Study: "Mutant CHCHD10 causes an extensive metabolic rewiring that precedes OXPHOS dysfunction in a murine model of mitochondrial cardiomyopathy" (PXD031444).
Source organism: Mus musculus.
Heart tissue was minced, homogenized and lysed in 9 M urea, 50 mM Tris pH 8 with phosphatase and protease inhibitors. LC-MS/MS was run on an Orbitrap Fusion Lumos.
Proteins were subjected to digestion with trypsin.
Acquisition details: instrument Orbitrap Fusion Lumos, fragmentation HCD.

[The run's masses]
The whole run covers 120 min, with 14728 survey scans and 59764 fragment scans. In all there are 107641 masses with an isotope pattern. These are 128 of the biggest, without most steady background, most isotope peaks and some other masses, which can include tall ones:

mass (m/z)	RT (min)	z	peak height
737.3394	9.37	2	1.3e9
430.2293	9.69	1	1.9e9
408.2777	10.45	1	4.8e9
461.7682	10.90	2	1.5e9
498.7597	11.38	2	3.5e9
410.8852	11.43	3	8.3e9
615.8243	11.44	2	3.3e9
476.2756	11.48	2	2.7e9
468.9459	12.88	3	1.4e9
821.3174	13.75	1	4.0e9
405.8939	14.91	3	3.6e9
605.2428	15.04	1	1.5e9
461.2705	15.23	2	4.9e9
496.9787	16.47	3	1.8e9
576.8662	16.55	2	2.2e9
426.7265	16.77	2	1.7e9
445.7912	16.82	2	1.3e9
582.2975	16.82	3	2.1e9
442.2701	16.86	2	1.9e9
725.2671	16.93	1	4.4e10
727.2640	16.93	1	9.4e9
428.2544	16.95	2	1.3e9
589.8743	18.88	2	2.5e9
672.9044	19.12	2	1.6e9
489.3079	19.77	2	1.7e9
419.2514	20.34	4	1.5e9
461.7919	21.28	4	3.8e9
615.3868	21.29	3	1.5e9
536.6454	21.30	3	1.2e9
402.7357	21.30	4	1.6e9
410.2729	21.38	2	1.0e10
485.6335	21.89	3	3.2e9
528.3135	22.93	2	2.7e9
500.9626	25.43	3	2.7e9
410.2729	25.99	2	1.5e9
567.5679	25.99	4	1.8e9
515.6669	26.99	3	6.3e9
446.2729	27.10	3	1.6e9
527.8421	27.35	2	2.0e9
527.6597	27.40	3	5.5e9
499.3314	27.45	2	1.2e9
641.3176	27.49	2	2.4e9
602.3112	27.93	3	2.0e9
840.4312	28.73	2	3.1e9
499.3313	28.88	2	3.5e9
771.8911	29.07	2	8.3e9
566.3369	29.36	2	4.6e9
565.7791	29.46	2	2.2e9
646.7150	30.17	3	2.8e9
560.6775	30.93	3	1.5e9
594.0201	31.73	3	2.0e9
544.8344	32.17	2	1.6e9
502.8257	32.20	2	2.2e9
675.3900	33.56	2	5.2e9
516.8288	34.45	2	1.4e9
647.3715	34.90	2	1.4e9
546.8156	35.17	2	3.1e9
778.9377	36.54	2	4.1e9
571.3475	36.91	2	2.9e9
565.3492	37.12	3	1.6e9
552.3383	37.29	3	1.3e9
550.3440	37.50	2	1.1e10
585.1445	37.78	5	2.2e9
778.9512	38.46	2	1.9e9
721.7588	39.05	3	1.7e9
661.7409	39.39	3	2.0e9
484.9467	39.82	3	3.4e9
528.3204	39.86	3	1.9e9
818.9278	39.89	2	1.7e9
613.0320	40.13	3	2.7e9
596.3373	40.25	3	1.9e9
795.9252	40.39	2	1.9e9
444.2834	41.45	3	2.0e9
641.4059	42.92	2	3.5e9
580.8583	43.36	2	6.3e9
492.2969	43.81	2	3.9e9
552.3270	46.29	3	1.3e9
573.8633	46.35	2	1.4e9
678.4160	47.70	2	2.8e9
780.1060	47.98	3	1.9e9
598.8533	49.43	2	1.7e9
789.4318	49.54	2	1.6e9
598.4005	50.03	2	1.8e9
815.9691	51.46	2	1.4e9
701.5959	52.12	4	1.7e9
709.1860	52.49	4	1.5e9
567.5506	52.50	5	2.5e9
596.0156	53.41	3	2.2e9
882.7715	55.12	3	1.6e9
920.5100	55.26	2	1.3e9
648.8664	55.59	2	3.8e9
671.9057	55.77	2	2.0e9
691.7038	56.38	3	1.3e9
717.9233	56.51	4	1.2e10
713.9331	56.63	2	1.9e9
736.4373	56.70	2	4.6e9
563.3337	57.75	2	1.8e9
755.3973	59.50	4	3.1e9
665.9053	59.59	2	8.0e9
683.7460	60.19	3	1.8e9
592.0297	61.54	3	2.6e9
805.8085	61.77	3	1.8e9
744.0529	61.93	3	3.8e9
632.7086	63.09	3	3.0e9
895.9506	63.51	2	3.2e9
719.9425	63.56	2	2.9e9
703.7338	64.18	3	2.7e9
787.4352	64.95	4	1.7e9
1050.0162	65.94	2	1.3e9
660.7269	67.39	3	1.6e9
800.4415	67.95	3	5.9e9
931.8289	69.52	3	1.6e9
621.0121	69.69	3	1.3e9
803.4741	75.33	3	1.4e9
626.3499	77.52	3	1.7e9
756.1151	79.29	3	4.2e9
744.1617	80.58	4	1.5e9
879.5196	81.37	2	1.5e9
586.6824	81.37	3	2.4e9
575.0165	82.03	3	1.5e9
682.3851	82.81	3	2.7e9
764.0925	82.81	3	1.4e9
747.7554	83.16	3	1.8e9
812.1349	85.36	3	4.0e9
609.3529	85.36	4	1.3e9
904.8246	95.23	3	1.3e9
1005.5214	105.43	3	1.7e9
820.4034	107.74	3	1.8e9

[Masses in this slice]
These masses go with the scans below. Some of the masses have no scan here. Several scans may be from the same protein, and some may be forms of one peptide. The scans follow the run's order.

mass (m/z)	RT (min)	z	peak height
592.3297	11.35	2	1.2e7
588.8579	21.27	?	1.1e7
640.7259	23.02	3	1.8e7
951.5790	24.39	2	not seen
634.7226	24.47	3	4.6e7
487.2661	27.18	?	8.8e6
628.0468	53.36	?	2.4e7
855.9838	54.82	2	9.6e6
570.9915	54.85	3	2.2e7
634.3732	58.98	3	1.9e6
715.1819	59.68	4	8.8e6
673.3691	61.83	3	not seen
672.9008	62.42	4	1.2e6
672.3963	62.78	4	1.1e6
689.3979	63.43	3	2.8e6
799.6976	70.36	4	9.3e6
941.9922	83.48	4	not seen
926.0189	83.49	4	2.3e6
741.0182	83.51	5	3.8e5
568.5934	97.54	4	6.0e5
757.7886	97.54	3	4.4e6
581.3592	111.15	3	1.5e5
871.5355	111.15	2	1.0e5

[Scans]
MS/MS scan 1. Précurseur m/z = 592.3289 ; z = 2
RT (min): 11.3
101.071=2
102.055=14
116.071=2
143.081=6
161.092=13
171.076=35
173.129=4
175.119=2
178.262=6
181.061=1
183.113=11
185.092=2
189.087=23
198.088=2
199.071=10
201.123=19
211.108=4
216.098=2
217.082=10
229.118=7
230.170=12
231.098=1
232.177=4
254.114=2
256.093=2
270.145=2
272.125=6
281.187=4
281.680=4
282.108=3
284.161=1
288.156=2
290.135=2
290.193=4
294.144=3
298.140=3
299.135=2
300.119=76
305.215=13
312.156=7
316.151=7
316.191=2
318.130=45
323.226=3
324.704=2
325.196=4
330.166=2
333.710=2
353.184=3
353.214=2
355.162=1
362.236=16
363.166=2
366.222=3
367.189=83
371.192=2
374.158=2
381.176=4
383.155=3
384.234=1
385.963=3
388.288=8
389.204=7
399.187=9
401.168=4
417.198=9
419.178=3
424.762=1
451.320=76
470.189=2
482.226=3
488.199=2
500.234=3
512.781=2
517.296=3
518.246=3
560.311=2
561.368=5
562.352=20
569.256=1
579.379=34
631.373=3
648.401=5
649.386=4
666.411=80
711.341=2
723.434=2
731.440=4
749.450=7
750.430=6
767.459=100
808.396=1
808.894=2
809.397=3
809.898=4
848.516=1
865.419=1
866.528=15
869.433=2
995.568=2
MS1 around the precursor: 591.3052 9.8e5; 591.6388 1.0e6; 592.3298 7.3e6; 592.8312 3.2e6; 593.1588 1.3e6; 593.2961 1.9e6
Interpretation: TSEVTSQK[TMTpro] (99%)
From: Titin (Ttn, A2ASS6) (or a close relative)
Peak identities: immonium Q 101.07 | immonium E 102.06 | a2 161.09 | b2-H2O 171.08 | int(VT-CO) 173.13 | int(VT-H2O) 183.11 | b2 189.09 | int(SQ-H2O) 198.09 | int(SE-H2O) 199.07 | int(VT) 201.12 | int(EV-H2O) 211.11 | int(SQ) 216.10 | int(SE) 217.08 | int(EV) 229.12 | int(VTS-H2O) 270.15 | int(VTS) 288.16 | a3 290.14 | int(SEV-H2O) 298.14 | b3-H2O 300.12 | cleaved tag 305.22 | int(EVT-H2O) 312.16 | int(SEV) 316.15 | b3 318.13 | int(EVT) 330.17 | y4++ 384.23 | a4 389.20 | b4-H2O 399.19 | b4 417.20 | y5-H2O++ 424.76 | y1 451.32 | b5-H2O 500.23 | b5 518.25 | y2-H2O 561.37 | y2-NH3 562.35 | y2 579.38 | y3-H2O 648.40 | y3-NH3 649.39 | y3 666.41 | y4-H2O 749.45 | y4-NH3 750.43 | y4 767.46 | y5-H2O 848.52 | y5 866.53 | y6 995.57

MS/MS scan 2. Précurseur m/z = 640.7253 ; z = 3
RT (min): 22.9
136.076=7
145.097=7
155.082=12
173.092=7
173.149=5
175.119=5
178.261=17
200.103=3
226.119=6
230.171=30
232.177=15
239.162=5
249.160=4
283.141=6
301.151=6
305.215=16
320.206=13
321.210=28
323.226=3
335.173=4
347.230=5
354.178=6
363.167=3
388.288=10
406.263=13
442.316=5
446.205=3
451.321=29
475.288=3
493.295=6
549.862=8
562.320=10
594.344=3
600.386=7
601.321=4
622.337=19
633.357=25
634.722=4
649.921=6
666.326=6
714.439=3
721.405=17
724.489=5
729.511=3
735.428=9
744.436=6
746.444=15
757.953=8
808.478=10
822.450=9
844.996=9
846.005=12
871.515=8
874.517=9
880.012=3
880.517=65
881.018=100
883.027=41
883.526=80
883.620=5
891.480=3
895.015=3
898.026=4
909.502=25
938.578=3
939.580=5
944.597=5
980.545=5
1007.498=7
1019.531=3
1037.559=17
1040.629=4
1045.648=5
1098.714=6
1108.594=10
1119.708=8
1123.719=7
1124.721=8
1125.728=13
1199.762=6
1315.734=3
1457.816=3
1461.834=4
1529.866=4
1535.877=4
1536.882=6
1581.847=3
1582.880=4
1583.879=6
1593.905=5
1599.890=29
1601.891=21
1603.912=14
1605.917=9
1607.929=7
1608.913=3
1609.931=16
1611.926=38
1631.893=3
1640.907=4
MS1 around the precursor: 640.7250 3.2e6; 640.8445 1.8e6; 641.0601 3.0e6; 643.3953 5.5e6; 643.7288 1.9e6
Interpretation: [TMTpro]-TSEVTSQK[TMTpro]K[TMTpro] (99%)
From: Titin (Ttn, A2ASS6)
Peak identities: cleaved tag 305.22 | b1 406.26 | y2++ 442.32 | y1 451.32 | b2-H2O 475.29 | b2 493.30 | y4++ 549.86 | a3 594.34 | y5++ 600.39 | b3 622.34 | prec-H2O+++ 634.72 | y6++ 649.92 | y7++ 714.44 | b4 721.41 | b8++ 735.43 | y8++ 757.95 | b5 822.45 | y2 883.62 | b6-H2O 891.48 | b7-H2O 1019.53 | y4 1098.71 | y5 1199.76

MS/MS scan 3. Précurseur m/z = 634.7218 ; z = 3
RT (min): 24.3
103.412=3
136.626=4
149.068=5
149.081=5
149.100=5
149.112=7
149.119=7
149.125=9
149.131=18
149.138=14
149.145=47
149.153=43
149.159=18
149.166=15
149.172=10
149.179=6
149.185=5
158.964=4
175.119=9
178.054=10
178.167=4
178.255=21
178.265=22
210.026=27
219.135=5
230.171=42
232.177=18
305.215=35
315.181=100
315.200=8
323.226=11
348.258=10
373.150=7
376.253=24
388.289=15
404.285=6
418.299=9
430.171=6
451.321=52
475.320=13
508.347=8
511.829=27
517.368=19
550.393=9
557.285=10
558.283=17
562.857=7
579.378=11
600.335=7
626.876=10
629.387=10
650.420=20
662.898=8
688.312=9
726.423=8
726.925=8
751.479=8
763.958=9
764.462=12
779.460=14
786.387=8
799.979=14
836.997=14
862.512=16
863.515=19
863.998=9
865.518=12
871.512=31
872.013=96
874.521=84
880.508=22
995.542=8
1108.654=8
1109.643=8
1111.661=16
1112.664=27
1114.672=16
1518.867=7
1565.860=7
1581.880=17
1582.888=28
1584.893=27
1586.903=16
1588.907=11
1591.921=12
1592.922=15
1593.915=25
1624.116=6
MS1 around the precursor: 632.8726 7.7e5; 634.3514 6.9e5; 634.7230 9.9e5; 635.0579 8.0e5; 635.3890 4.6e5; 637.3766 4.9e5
Interpretation: [TMTpro]-AVK[TMTpro]DTEAQK[TMTpro] (99%)
From: Titin (Ttn, A2ASS6)
Peak identities: cleaved tag 305.22 | a1 348.26 | b1 376.25 | y1 451.32 | b2 475.32 | b4++ 511.83 | y2 579.38 | b6++ 626.88 | y3 650.42 | b8++ 726.42 | b8++ 13C 726.93 | y8++ 763.96 | y8++ 13C 764.46 | y4 779.46 | y5 880.51 | y6 995.54

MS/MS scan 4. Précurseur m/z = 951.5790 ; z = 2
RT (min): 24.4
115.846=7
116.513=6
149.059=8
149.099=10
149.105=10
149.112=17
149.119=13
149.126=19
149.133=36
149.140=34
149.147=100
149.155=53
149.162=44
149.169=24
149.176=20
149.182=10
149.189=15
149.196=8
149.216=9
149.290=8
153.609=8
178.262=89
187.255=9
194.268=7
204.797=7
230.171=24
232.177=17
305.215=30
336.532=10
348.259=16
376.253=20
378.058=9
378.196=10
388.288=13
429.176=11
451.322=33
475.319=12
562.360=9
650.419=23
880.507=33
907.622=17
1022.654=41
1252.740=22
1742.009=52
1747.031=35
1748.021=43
Same neutral mass as scan 3, in a different charge state and at about the same time. Recurring here: that scan's b1, b2, y1, y3 and y5.
Interpretation: [TMTpro]-AVK[TMTpro]DTEAQK[TMTpro] (99%)
From: Titin (Ttn, A2ASS6)
Peak identities: cleaved tag 305.22 | a1 348.26 | b1 376.25 | y1 451.32 | b2 475.32 | b5++ 562.36 | y3 650.42 | y5 880.51 | b3 907.62 | b4 1022.65 | b6 1252.74

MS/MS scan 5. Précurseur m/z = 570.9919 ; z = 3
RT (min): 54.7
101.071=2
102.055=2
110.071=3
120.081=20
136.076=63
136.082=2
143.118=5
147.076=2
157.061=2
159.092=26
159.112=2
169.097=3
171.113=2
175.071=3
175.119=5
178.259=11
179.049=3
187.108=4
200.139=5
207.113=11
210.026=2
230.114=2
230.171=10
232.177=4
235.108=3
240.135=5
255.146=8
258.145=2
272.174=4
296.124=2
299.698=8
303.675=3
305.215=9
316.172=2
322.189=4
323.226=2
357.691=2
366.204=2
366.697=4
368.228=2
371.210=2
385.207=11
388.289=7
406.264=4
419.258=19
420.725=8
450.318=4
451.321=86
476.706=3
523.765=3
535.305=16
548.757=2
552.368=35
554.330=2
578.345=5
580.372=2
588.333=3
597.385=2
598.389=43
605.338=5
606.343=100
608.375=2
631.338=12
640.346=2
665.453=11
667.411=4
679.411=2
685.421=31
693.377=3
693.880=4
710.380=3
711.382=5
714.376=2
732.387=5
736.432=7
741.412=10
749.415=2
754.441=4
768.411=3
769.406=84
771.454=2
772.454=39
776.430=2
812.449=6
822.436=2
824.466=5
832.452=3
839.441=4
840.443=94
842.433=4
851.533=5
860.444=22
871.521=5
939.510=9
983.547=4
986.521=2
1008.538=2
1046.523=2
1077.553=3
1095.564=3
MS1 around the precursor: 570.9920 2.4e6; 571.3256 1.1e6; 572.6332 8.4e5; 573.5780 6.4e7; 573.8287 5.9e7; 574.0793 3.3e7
Interpretation: [TMTpro]-TEAYAVSSFK[TMTpro] (99%)
From: Titin (Ttn, A2ASS6)
Peak identities: immonium E 102.06 | immonium F 120.08 | immonium Y 136.08 | int(AV-CO) 143.12 | int(SS-CO) 147.08 | int(SS-H2O) 157.06 | int(VS-CO) 159.11 | int(VS-H2O) 169.10 | int(AV) 171.11 | int(SS) 175.07 | int(VS) 187.11 | int(AY-CO) 207.11 | int(AY) 235.11 | int(AVS-H2O) 240.14 | int(AVS) 258.15 | y2++ 299.70 | cleaved tag 305.22 | b1 406.26 | y1 451.32 | b2 535.31 | a3 578.35 | b3-H2O 588.33 | y2 598.39 | b3 606.34 | y3-H2O 667.41 | y3 685.42 | a4 741.41 | y4-H2O 754.44 | b4 769.41 | y4 772.45 | a5 812.45 | b5-H2O 822.44 | b5 840.44 | y5 871.52 | b6 939.51 | b7-H2O 1008.54 | b8-H2O 1095.56

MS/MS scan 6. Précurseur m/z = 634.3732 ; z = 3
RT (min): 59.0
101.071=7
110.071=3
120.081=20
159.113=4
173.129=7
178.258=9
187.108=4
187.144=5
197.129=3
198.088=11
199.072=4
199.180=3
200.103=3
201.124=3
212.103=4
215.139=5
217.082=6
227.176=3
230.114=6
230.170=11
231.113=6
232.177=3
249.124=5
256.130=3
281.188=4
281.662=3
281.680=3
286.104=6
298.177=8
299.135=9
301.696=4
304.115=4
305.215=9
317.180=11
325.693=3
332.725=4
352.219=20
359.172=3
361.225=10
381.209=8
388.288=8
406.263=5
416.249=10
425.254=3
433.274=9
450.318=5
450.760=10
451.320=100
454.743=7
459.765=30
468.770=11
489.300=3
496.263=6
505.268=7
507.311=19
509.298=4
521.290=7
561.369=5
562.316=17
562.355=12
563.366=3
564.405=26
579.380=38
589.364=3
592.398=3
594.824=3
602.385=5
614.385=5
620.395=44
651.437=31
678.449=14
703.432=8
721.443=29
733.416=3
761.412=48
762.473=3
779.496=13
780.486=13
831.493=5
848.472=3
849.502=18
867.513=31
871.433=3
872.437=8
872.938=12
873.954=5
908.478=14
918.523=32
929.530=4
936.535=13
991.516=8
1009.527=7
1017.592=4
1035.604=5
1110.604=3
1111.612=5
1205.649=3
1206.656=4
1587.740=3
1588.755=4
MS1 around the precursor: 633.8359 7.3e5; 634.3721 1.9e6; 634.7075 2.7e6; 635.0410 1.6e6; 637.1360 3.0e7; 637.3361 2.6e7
Interpretation: [TMTpro]-QEAQFTLTVQK[TMTpro] (99%)
From: Titin (Ttn, A2ASS6)
Peak identities: immonium Q 101.07 | immonium F 120.08 | y2-NH3++ 281.68 | cleaved tag 305.22 | b1 433.27 | y1 451.32 | y2-H2O 561.37 | b2 562.32 | y2-NH3 562.36 | y2 579.38 | y3 678.45 | a4 733.42 | b4 761.41 | y4-NH3 762.47 | y4 779.50 | b5 908.48 | b6-H2O 991.52 | b6 1009.53 | b8-H2O 1205.65 | b8-H2O 13C 1206.66

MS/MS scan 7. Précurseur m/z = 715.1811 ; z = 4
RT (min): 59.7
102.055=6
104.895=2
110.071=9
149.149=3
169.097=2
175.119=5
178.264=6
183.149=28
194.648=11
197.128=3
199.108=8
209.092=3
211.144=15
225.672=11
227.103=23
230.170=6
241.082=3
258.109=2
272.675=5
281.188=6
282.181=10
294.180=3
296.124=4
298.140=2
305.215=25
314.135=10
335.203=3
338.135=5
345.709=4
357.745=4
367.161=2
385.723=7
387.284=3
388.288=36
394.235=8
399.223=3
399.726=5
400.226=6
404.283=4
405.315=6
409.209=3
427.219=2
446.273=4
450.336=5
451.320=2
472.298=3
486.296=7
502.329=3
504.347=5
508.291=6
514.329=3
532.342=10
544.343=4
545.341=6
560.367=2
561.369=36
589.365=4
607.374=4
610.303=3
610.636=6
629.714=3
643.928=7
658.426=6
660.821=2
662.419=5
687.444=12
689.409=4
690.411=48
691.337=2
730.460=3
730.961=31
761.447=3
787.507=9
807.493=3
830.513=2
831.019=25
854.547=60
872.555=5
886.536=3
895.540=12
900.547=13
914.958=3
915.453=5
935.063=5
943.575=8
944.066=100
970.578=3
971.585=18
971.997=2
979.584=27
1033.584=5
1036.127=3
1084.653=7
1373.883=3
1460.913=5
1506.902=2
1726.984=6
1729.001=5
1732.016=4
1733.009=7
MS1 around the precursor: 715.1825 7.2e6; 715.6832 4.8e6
Interpretation: K[TMTpro]QEPIAPESISSK[TMTpro]PVIVTGLR (99%)
From: Titin (Ttn, A2ASS6)
Peak identities: immonium E 102.06 | int(AP) 169.10 | y1 175.12 | int(PI-CO) 183.15 | int(PV) 197.13 | int(EP-CO) 199.11 | int(EP-H2O) 209.09 | int(PI) 211.14 | int(EP) 227.10 | int(QE) 258.11 | b2-NH3++ 272.68 | b2++ 281.19 | int(PIA) 282.18 | int(PES-H2O) 296.12 | int(APE) 298.14 | cleaved tag 305.22 | int(PES) 314.14 | b3++ 345.71 | b4-NH3++ 385.72 | b4++ 394.24 | a1 405.32 | int(PESI) 427.22 | y4 446.27 | b6++ 486.30 | b2-NH3 544.34 | y5 545.34 | b2 561.37 | int(SSK[TMTpro]-H2O) 589.37 | int(SSK[TMTpro]) 607.37 | y15+++ 629.71 | y9++ 643.93 | y6 658.43 | a3 662.42 | y10++ 687.44 | b3 690.41 | y11++ 730.96 | y12++ 787.51 | y13++ 831.02 | y8 854.55 | a5 872.56 | y14-H2O++ 886.54 | y14++ 895.54 | b5 900.55 | y15-H2O++ 935.06 | y15++ 944.07 | y16-H2O++ 970.58 | b6 971.59 | y16++ 979.58 | y17++ 1036.13 | y18++ 1084.65 | y10 1373.88 | y11 1460.91

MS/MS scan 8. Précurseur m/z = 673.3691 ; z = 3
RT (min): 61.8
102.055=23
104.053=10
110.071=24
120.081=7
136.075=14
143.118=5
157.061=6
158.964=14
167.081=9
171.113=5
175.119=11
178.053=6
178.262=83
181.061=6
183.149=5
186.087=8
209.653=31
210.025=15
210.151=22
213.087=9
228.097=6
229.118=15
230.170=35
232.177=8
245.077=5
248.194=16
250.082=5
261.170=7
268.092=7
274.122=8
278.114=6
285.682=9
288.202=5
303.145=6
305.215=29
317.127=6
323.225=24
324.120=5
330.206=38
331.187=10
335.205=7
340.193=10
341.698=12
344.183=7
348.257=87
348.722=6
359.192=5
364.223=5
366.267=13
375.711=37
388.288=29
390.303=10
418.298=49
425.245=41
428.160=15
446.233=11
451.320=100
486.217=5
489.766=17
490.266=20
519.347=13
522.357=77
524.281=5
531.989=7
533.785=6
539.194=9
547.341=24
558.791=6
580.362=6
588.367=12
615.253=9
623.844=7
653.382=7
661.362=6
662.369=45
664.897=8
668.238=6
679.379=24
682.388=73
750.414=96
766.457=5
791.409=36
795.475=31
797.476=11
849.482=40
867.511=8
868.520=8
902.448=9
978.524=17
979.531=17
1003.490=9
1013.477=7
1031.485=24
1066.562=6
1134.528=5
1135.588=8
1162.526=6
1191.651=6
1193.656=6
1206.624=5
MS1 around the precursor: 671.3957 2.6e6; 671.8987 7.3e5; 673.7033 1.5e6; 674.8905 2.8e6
Interpretation: [TMTpro]-LTC[Carbamidomethyl]AVESSALC[Carbamidomethyl]AK[TMTpro] (99%)
From: Titin (Ttn, A2ASS6)
Peak identities: immonium E 102.06 | cleaved tag 305.22 | y3++ 341.70 | int(SSAL) 359.19 | a1 390.30 | b1 418.30 | y5-NH3++ 425.25 | y1 451.32 | b2 519.35 | y2 522.36 | b3-H2O 661.36 | b3 679.38 | y3 682.39 | b4 750.41 | y4 795.48 | b5 849.48 | b6 978.52 | b6 13C 979.53

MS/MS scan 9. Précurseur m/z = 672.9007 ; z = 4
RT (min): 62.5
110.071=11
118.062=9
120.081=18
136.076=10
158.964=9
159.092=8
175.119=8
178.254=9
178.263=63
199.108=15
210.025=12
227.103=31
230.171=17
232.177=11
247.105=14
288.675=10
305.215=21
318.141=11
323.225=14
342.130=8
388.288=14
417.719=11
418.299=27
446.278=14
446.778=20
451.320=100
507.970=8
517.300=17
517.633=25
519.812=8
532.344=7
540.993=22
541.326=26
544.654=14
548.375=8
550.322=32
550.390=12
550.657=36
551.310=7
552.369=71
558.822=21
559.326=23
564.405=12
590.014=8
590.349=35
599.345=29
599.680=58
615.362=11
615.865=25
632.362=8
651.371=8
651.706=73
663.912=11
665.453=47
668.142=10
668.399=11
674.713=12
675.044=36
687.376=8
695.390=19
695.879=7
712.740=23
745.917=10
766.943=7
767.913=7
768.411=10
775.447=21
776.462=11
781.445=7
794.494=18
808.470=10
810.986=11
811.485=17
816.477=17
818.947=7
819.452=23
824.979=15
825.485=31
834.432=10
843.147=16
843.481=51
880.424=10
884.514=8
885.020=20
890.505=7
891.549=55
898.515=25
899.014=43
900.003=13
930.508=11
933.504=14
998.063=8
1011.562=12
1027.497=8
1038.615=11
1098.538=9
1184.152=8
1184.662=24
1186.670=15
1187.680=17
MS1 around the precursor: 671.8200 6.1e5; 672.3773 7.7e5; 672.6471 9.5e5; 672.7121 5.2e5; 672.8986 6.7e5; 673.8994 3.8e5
Interpretation: [TMTpro]-RDEEVPK[TMTpro]SVFPELTK[TMTpro] with an M+2 precursor (99%)
From: Titin (Ttn, A2ASS6)
Peak identities: immonium F 120.08 | b2++ 288.68 | cleaved tag 305.22 | b4++ 417.72 | y5++ 446.28 | y5++ 13C 446.78 | y1 451.32 | b8+++ 517.30 | b8+++ 13C 517.63 | y6++ 519.81 | b9+++ 550.32 | b9+++ 13C 550.66 | y2 552.37 | b10+++ 599.35 | b10+++ 13C 599.68 | y3 665.45 | prec-NH3++++ 668.14 | prec-NH3++++ 13C 668.40 | b12+++ 674.71 | b12+++ 13C 675.04 | b3-H2O 687.38 | b8++ 775.45 | y4 794.49 | b9++ 824.98 | b9++ 13C 825.49 | b4 834.43 | y5 891.55 | b10++ 898.52 | b10++ 13C 899.01 | b5 933.50 | b12++ 1011.56 | y6 1038.62

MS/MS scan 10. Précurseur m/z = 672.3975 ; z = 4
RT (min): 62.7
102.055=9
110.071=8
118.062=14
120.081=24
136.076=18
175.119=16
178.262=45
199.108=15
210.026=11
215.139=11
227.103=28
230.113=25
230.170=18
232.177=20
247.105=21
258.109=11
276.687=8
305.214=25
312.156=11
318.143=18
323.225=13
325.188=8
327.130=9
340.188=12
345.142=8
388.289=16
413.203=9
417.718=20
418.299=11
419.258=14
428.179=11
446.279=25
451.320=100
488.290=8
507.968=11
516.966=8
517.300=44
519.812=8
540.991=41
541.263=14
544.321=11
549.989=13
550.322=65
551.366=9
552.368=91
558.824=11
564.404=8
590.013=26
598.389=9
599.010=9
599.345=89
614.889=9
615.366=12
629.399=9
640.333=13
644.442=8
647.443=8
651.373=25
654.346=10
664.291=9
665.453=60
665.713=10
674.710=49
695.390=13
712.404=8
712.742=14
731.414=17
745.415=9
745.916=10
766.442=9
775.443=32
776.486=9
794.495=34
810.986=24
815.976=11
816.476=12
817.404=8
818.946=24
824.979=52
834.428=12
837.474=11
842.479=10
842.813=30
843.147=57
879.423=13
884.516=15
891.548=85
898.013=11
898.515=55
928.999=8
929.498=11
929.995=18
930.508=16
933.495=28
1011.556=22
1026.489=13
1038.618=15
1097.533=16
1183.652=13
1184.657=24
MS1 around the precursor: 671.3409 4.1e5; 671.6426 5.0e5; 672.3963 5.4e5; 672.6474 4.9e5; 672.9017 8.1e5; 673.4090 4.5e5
Interpretation: [TMTpro]-RDEEVPK[TMTpro]SVFPELTK[TMTpro] (99%)
From: Titin (Ttn, A2ASS6)
Peak identities: immonium E 102.06 | immonium F 120.08 | int(PE-CO) 199.11 | int(LT) 215.14 | int(PE) 227.10 | y2++ 276.69 | cleaved tag 305.21 | int(PEL) 340.19 | b4++ 417.72 | y5++ 446.28 | y1 451.32 | b7+++ 488.29 | b8+++ 517.30 | y6++ 519.81 | b9+++ 550.32 | y2 552.37 | b10+++ 599.35 | y3-H2O 647.44 | y3 665.45 | b12+++ 674.71 | b13+++ 712.40 | b13+++ 13C 712.74 | b8-H2O++ 766.44 | b8++ 775.44 | y4-H2O 776.49 | y4 794.50 | b9-H2O++ 815.98 | b9-H2O++ 13C 816.48 | b4-NH3 817.40 | b9++ 824.98 | b4 834.43 | y5 891.55 | b10++ 898.52 | b5 933.50 | b12++ 1011.56 | y6 1038.62

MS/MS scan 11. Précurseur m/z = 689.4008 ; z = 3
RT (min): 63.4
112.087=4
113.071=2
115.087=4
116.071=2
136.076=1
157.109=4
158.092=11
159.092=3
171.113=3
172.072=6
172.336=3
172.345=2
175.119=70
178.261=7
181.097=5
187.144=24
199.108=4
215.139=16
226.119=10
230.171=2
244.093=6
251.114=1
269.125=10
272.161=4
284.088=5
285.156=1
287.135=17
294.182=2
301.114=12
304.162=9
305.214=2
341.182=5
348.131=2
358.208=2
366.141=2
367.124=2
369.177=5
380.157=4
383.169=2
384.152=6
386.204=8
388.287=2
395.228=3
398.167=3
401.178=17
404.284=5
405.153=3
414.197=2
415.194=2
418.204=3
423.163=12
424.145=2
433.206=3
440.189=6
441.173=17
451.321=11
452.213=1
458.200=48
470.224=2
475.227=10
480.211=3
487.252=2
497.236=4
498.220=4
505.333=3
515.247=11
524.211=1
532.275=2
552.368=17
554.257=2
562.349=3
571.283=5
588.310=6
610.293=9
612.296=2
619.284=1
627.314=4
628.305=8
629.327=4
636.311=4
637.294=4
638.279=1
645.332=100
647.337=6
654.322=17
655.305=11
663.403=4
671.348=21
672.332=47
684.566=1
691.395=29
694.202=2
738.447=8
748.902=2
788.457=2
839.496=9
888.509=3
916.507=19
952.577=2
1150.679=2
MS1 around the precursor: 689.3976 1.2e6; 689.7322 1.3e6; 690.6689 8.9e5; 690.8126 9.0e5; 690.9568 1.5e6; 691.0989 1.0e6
Interpretation: [TMTpro]-VTGEPQPTITWTK[TMTpro] (90%)
From: Titin (Ttn, A2ASS6)
Peak identities: immonium W 159.09 | cleaved tag 305.21 | b1 404.28 | y1 451.32 | b2 505.33 | y2 552.37 | b3 562.35 | a4 663.40 | b4 691.40 | y3 738.45 | y4 839.50 | a6 888.51 | b6 916.51 | y5 952.58 | y7 1150.68

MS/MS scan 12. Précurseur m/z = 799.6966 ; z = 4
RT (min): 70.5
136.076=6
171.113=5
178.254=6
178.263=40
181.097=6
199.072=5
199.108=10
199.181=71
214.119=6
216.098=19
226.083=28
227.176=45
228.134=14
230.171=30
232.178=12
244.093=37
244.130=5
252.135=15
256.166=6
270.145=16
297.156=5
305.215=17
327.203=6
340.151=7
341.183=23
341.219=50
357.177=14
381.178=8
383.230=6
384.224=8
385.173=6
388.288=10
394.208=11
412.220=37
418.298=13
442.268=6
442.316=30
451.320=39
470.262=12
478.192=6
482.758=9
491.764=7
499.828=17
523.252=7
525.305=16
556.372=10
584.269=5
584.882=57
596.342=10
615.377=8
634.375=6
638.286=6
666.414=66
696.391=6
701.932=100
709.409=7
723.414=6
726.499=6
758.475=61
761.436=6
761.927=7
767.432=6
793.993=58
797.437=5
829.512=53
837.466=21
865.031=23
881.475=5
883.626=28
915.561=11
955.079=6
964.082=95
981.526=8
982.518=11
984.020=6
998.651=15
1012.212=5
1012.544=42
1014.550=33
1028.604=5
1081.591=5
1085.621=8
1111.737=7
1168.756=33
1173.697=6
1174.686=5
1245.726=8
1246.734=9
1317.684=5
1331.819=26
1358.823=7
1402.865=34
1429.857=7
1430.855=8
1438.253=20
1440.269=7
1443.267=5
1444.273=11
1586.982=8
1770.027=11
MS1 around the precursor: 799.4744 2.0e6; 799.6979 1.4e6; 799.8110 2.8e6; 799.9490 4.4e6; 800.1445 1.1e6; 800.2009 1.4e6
Interpretation: [TMTpro]-LSEYK[TMTpro]SELDYMSK[TMTpro]EEK[TMTpro] (90%)
From: Titin (Ttn, A2ASS6)
Peak identities: immonium Y 136.08 | cleaved tag 305.22 | b1 418.30 | y1 451.32 | b5++ 615.38 | b3 634.38 | y3 709.41 | b7++ 723.41 | y7++ 761.93 | b4 797.44 | b9++ 837.47 | y11++ 984.02

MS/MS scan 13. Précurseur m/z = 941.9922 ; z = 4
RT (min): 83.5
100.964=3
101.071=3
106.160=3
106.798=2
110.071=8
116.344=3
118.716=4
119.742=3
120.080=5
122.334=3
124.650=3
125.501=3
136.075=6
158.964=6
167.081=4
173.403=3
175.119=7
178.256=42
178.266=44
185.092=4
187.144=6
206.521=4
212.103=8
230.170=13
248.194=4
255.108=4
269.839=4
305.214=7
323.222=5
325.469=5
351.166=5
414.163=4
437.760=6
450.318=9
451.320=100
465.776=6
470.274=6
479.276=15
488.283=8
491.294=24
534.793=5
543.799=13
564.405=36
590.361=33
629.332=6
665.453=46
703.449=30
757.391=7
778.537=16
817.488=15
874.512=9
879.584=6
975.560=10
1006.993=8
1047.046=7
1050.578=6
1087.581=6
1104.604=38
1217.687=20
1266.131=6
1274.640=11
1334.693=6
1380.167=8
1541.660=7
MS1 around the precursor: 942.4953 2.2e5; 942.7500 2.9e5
Interpretation: [TMTpro]-WVLNGTELPNSEEYRYGVSGSDQTLTIK[TMTpro] (90%)
From: Titin (Ttn, A2ASS6)
Peak identities: immonium Q 101.07 | immonium Y 136.08 | int(PN) 212.10 | cleaved tag 305.21 | y1 451.32 | b1 491.29 | y2 564.41 | b2 590.36 | y3 665.45 | b3 703.45 | y4 778.54 | b4 817.49 | b5 874.51 | y5 879.58 | b6 975.56 | b15++ 1047.05 | b7-NH3 1087.58 | b7 1104.60 | b8 1217.69 | y20-NH3++ 1266.13 | y20++ 1274.64

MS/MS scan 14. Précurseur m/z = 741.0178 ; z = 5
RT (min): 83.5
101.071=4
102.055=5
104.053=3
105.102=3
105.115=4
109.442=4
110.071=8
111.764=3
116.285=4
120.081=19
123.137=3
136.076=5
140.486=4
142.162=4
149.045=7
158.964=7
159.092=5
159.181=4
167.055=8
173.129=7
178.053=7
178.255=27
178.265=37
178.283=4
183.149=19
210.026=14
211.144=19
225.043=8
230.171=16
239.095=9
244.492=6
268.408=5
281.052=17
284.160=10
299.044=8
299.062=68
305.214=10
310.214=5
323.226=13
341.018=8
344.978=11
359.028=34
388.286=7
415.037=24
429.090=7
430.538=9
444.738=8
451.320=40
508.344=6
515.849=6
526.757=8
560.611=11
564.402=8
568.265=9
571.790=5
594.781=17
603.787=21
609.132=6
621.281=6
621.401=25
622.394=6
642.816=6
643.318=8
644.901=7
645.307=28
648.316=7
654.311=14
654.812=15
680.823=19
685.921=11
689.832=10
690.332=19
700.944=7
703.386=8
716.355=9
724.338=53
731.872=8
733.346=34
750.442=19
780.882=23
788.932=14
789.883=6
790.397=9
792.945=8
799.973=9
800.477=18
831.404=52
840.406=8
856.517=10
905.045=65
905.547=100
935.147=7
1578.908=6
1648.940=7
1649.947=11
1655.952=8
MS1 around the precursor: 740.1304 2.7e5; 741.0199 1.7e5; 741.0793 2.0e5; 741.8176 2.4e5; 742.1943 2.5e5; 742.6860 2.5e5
Interpretation: [TMTpro]-NFHGQC[Carbamidomethyl]SATASLTVLPLVEEPPREVVLK[TMTpro] with an M+1 precursor (99%)
From: Titin (Ttn, A2ASS6)
Peak identities: immonium Q 101.07 | immonium E 102.06 | immonium H 110.07 | immonium F 120.08 | cleaved tag 305.21 | int(VLP) 310.21 | b5++ 444.74 | y1 451.32 | y2 564.40 | b7++ 568.27 | b8-H2O++ 594.78 | b8++ 603.79 | y8++ 621.40 | b9-H2O++ 645.31 | b9++ 654.31 | b9++ 13C 654.81 | b10-H2O++ 680.82 | y9++ 685.92 | b10++ 689.83 | b10++ 13C 690.33 | b3 703.39 | b11-H2O++ 724.34 | b11++ 733.35 | y10++ 750.44 | b12-H2O++ 780.88 | b12++ 789.88 | y11++ 799.97 | y11++ 13C 800.48 | b13-H2O++ 831.40 | b13++ 840.41 | y12++ 856.52 | y13++ 905.05 | y13++ 13C 905.55

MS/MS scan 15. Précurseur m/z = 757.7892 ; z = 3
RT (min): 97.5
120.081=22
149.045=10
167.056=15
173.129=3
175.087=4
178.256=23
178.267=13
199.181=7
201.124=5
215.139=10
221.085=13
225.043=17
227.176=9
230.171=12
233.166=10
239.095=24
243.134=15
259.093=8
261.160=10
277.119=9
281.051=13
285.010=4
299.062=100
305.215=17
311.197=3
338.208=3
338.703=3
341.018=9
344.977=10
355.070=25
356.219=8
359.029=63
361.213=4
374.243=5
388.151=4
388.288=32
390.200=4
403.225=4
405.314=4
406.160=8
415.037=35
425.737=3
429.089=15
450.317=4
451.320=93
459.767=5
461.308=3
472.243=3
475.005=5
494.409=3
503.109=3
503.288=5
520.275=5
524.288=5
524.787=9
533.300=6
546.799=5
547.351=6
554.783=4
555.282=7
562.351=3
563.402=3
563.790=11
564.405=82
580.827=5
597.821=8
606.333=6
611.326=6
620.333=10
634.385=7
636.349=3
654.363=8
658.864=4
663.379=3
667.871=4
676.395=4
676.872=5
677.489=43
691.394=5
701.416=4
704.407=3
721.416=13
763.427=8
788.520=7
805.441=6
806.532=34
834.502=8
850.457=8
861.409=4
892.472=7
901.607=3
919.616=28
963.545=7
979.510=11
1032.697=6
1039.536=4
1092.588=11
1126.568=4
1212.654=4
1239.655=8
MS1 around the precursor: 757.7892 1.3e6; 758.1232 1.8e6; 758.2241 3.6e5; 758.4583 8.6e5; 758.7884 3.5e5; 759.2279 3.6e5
Interpretation: LSSNK[TMTpro]EEFILEILK[TMTpro] (99%)
From: Titin (Ttn, A2ASS6)
Peak identities: immonium F 120.08 | a2 173.13 | b2 201.12 | cleaved tag 305.22 | int(ILE-H2O) 338.21 | int(ILE) 356.22 | int(FIL) 374.24 | int(EEF-H2O) 388.15 | int(EFI) 390.20 | int(EEF) 406.16 | y1 451.32 | int(EFIL) 503.29 | b7++ 546.80 | y2 564.41 | b8-H2O++ 611.33 | b8++ 620.33 | int(SNK[TMTpro]) 634.39 | b9-H2O++ 667.87 | int(NK[TMTpro]E) 676.40 | b9++ 676.87 | y3 677.49 | int(K[TMTpro]EE) 691.39 | int(SSNK[TMTpro]) 721.42 | int(SNK[TMTpro]E) 763.43 | y4-H2O 788.52 | int(NK[TMTpro]EE) 805.44 | y4 806.53 | b5 834.50 | y5-H2O 901.61 | y5 919.62 | b6 963.55 | y6 1032.70 | b7 1092.59 | b8 1239.66

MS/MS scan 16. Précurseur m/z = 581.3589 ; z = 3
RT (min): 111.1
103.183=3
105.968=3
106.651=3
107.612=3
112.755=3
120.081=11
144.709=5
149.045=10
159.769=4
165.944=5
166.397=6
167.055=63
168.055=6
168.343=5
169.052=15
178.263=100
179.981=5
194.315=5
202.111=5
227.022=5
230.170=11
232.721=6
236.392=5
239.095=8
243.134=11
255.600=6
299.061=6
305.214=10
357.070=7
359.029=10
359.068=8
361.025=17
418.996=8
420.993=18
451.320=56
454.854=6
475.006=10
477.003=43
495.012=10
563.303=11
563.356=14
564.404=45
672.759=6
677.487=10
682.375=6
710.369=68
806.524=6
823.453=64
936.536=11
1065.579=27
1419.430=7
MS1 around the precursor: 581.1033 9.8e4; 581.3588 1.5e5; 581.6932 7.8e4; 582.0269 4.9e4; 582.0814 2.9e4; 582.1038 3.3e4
Relative to scan 15, the neutral mass is about 529.29 Da lighter. Recurring here: that scan's y1, y2, y3 and y4. Shifted by that mass: scan 15's b7 to 563.30 (b2 here), b8 to 710.37 (b3 here).
Interpretation: [TMTpro]-EEFILEILK[TMTpro] (99%)
From: Titin (Ttn, A2ASS6)
Peak identities: immonium F 120.08 | cleaved tag 305.21 | y1 451.32 | b2 563.30 | y2 564.40 | y3 677.49 | a3 682.38 | b3 710.37 | y4 806.52 | b4 823.45 | b5 936.54 | b6 1065.58

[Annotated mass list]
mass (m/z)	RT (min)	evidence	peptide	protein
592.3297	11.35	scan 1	TSEVTSQK[TMTpro]	Ttn (or a close relative)
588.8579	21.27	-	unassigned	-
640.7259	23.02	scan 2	[TMTpro]-TSEVTSQK[TMTpro]K[TMTpro]	Ttn
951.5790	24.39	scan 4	[TMTpro]-AVK[TMTpro]DTEAQK[TMTpro]	Ttn
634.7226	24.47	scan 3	[TMTpro]-AVK[TMTpro]DTEAQK[TMTpro]	Ttn
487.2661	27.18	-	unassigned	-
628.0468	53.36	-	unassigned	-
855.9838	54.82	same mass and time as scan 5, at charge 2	[TMTpro]-TEAYAVSSFK[TMTpro]	Ttn
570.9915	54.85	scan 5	[TMTpro]-TEAYAVSSFK[TMTpro]	Ttn
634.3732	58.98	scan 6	[TMTpro]-QEAQFTLTVQK[TMTpro]	Ttn
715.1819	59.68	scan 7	K[TMTpro]QEPIAPESISSK[TMTpro]PVIVTGLR	Ttn
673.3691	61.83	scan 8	[TMTpro]-LTC[Carbamidomethyl]AVESSALC[Carbamidomethyl]AK[TMTpro]	Ttn
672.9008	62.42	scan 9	[TMTpro]-RDEEVPK[TMTpro]SVFPELTK[TMTpro] with an M+2 precursor	Ttn
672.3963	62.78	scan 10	[TMTpro]-RDEEVPK[TMTpro]SVFPELTK[TMTpro]	Ttn
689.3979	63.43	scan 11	[TMTpro]-VTGEPQPTITWTK[TMTpro]	Ttn
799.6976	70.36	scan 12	[TMTpro]-LSEYK[TMTpro]SELDYMSK[TMTpro]EEK[TMTpro]	Ttn
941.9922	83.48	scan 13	[TMTpro]-WVLNGTELPNSEEYRYGVSGSDQTLTIK[TMTpro]	Ttn
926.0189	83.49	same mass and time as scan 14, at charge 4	[TMTpro]-NFHGQC[Carbamidomethyl]SATASLTVLPLVEEPPREVVLK[TMTpro] with an M+1 precursor	Ttn
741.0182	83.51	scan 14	[TMTpro]-NFHGQC[Carbamidomethyl]SATASLTVLPLVEEPPREVVLK[TMTpro] with an M+1 precursor	Ttn
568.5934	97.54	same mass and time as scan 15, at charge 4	LSSNK[TMTpro]EEFILEILK[TMTpro]	Ttn
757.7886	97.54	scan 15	LSSNK[TMTpro]EEFILEILK[TMTpro]	Ttn
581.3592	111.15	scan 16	[TMTpro]-EEFILEILK[TMTpro]	Ttn
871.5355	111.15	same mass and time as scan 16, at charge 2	[TMTpro]-EEFILEILK[TMTpro]	Ttn

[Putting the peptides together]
- Scans 1, 2, 3, 4, 5, 6, 7, 8, 9, 10, 11, 12, 13, 14, 15 and 16: 14 peptides of Titin (Ttn, A2ASS6). These scans cover residues 34004-34019, 34265-34289, 34431-34441, 34524-34536, 34628-34648, 34664-34676, 34689-34702, 34732-34740, 34746-34754, 34859-34886 and 34999-35026 of its 35213 residues. 1 of the peptides could also come from a close relative.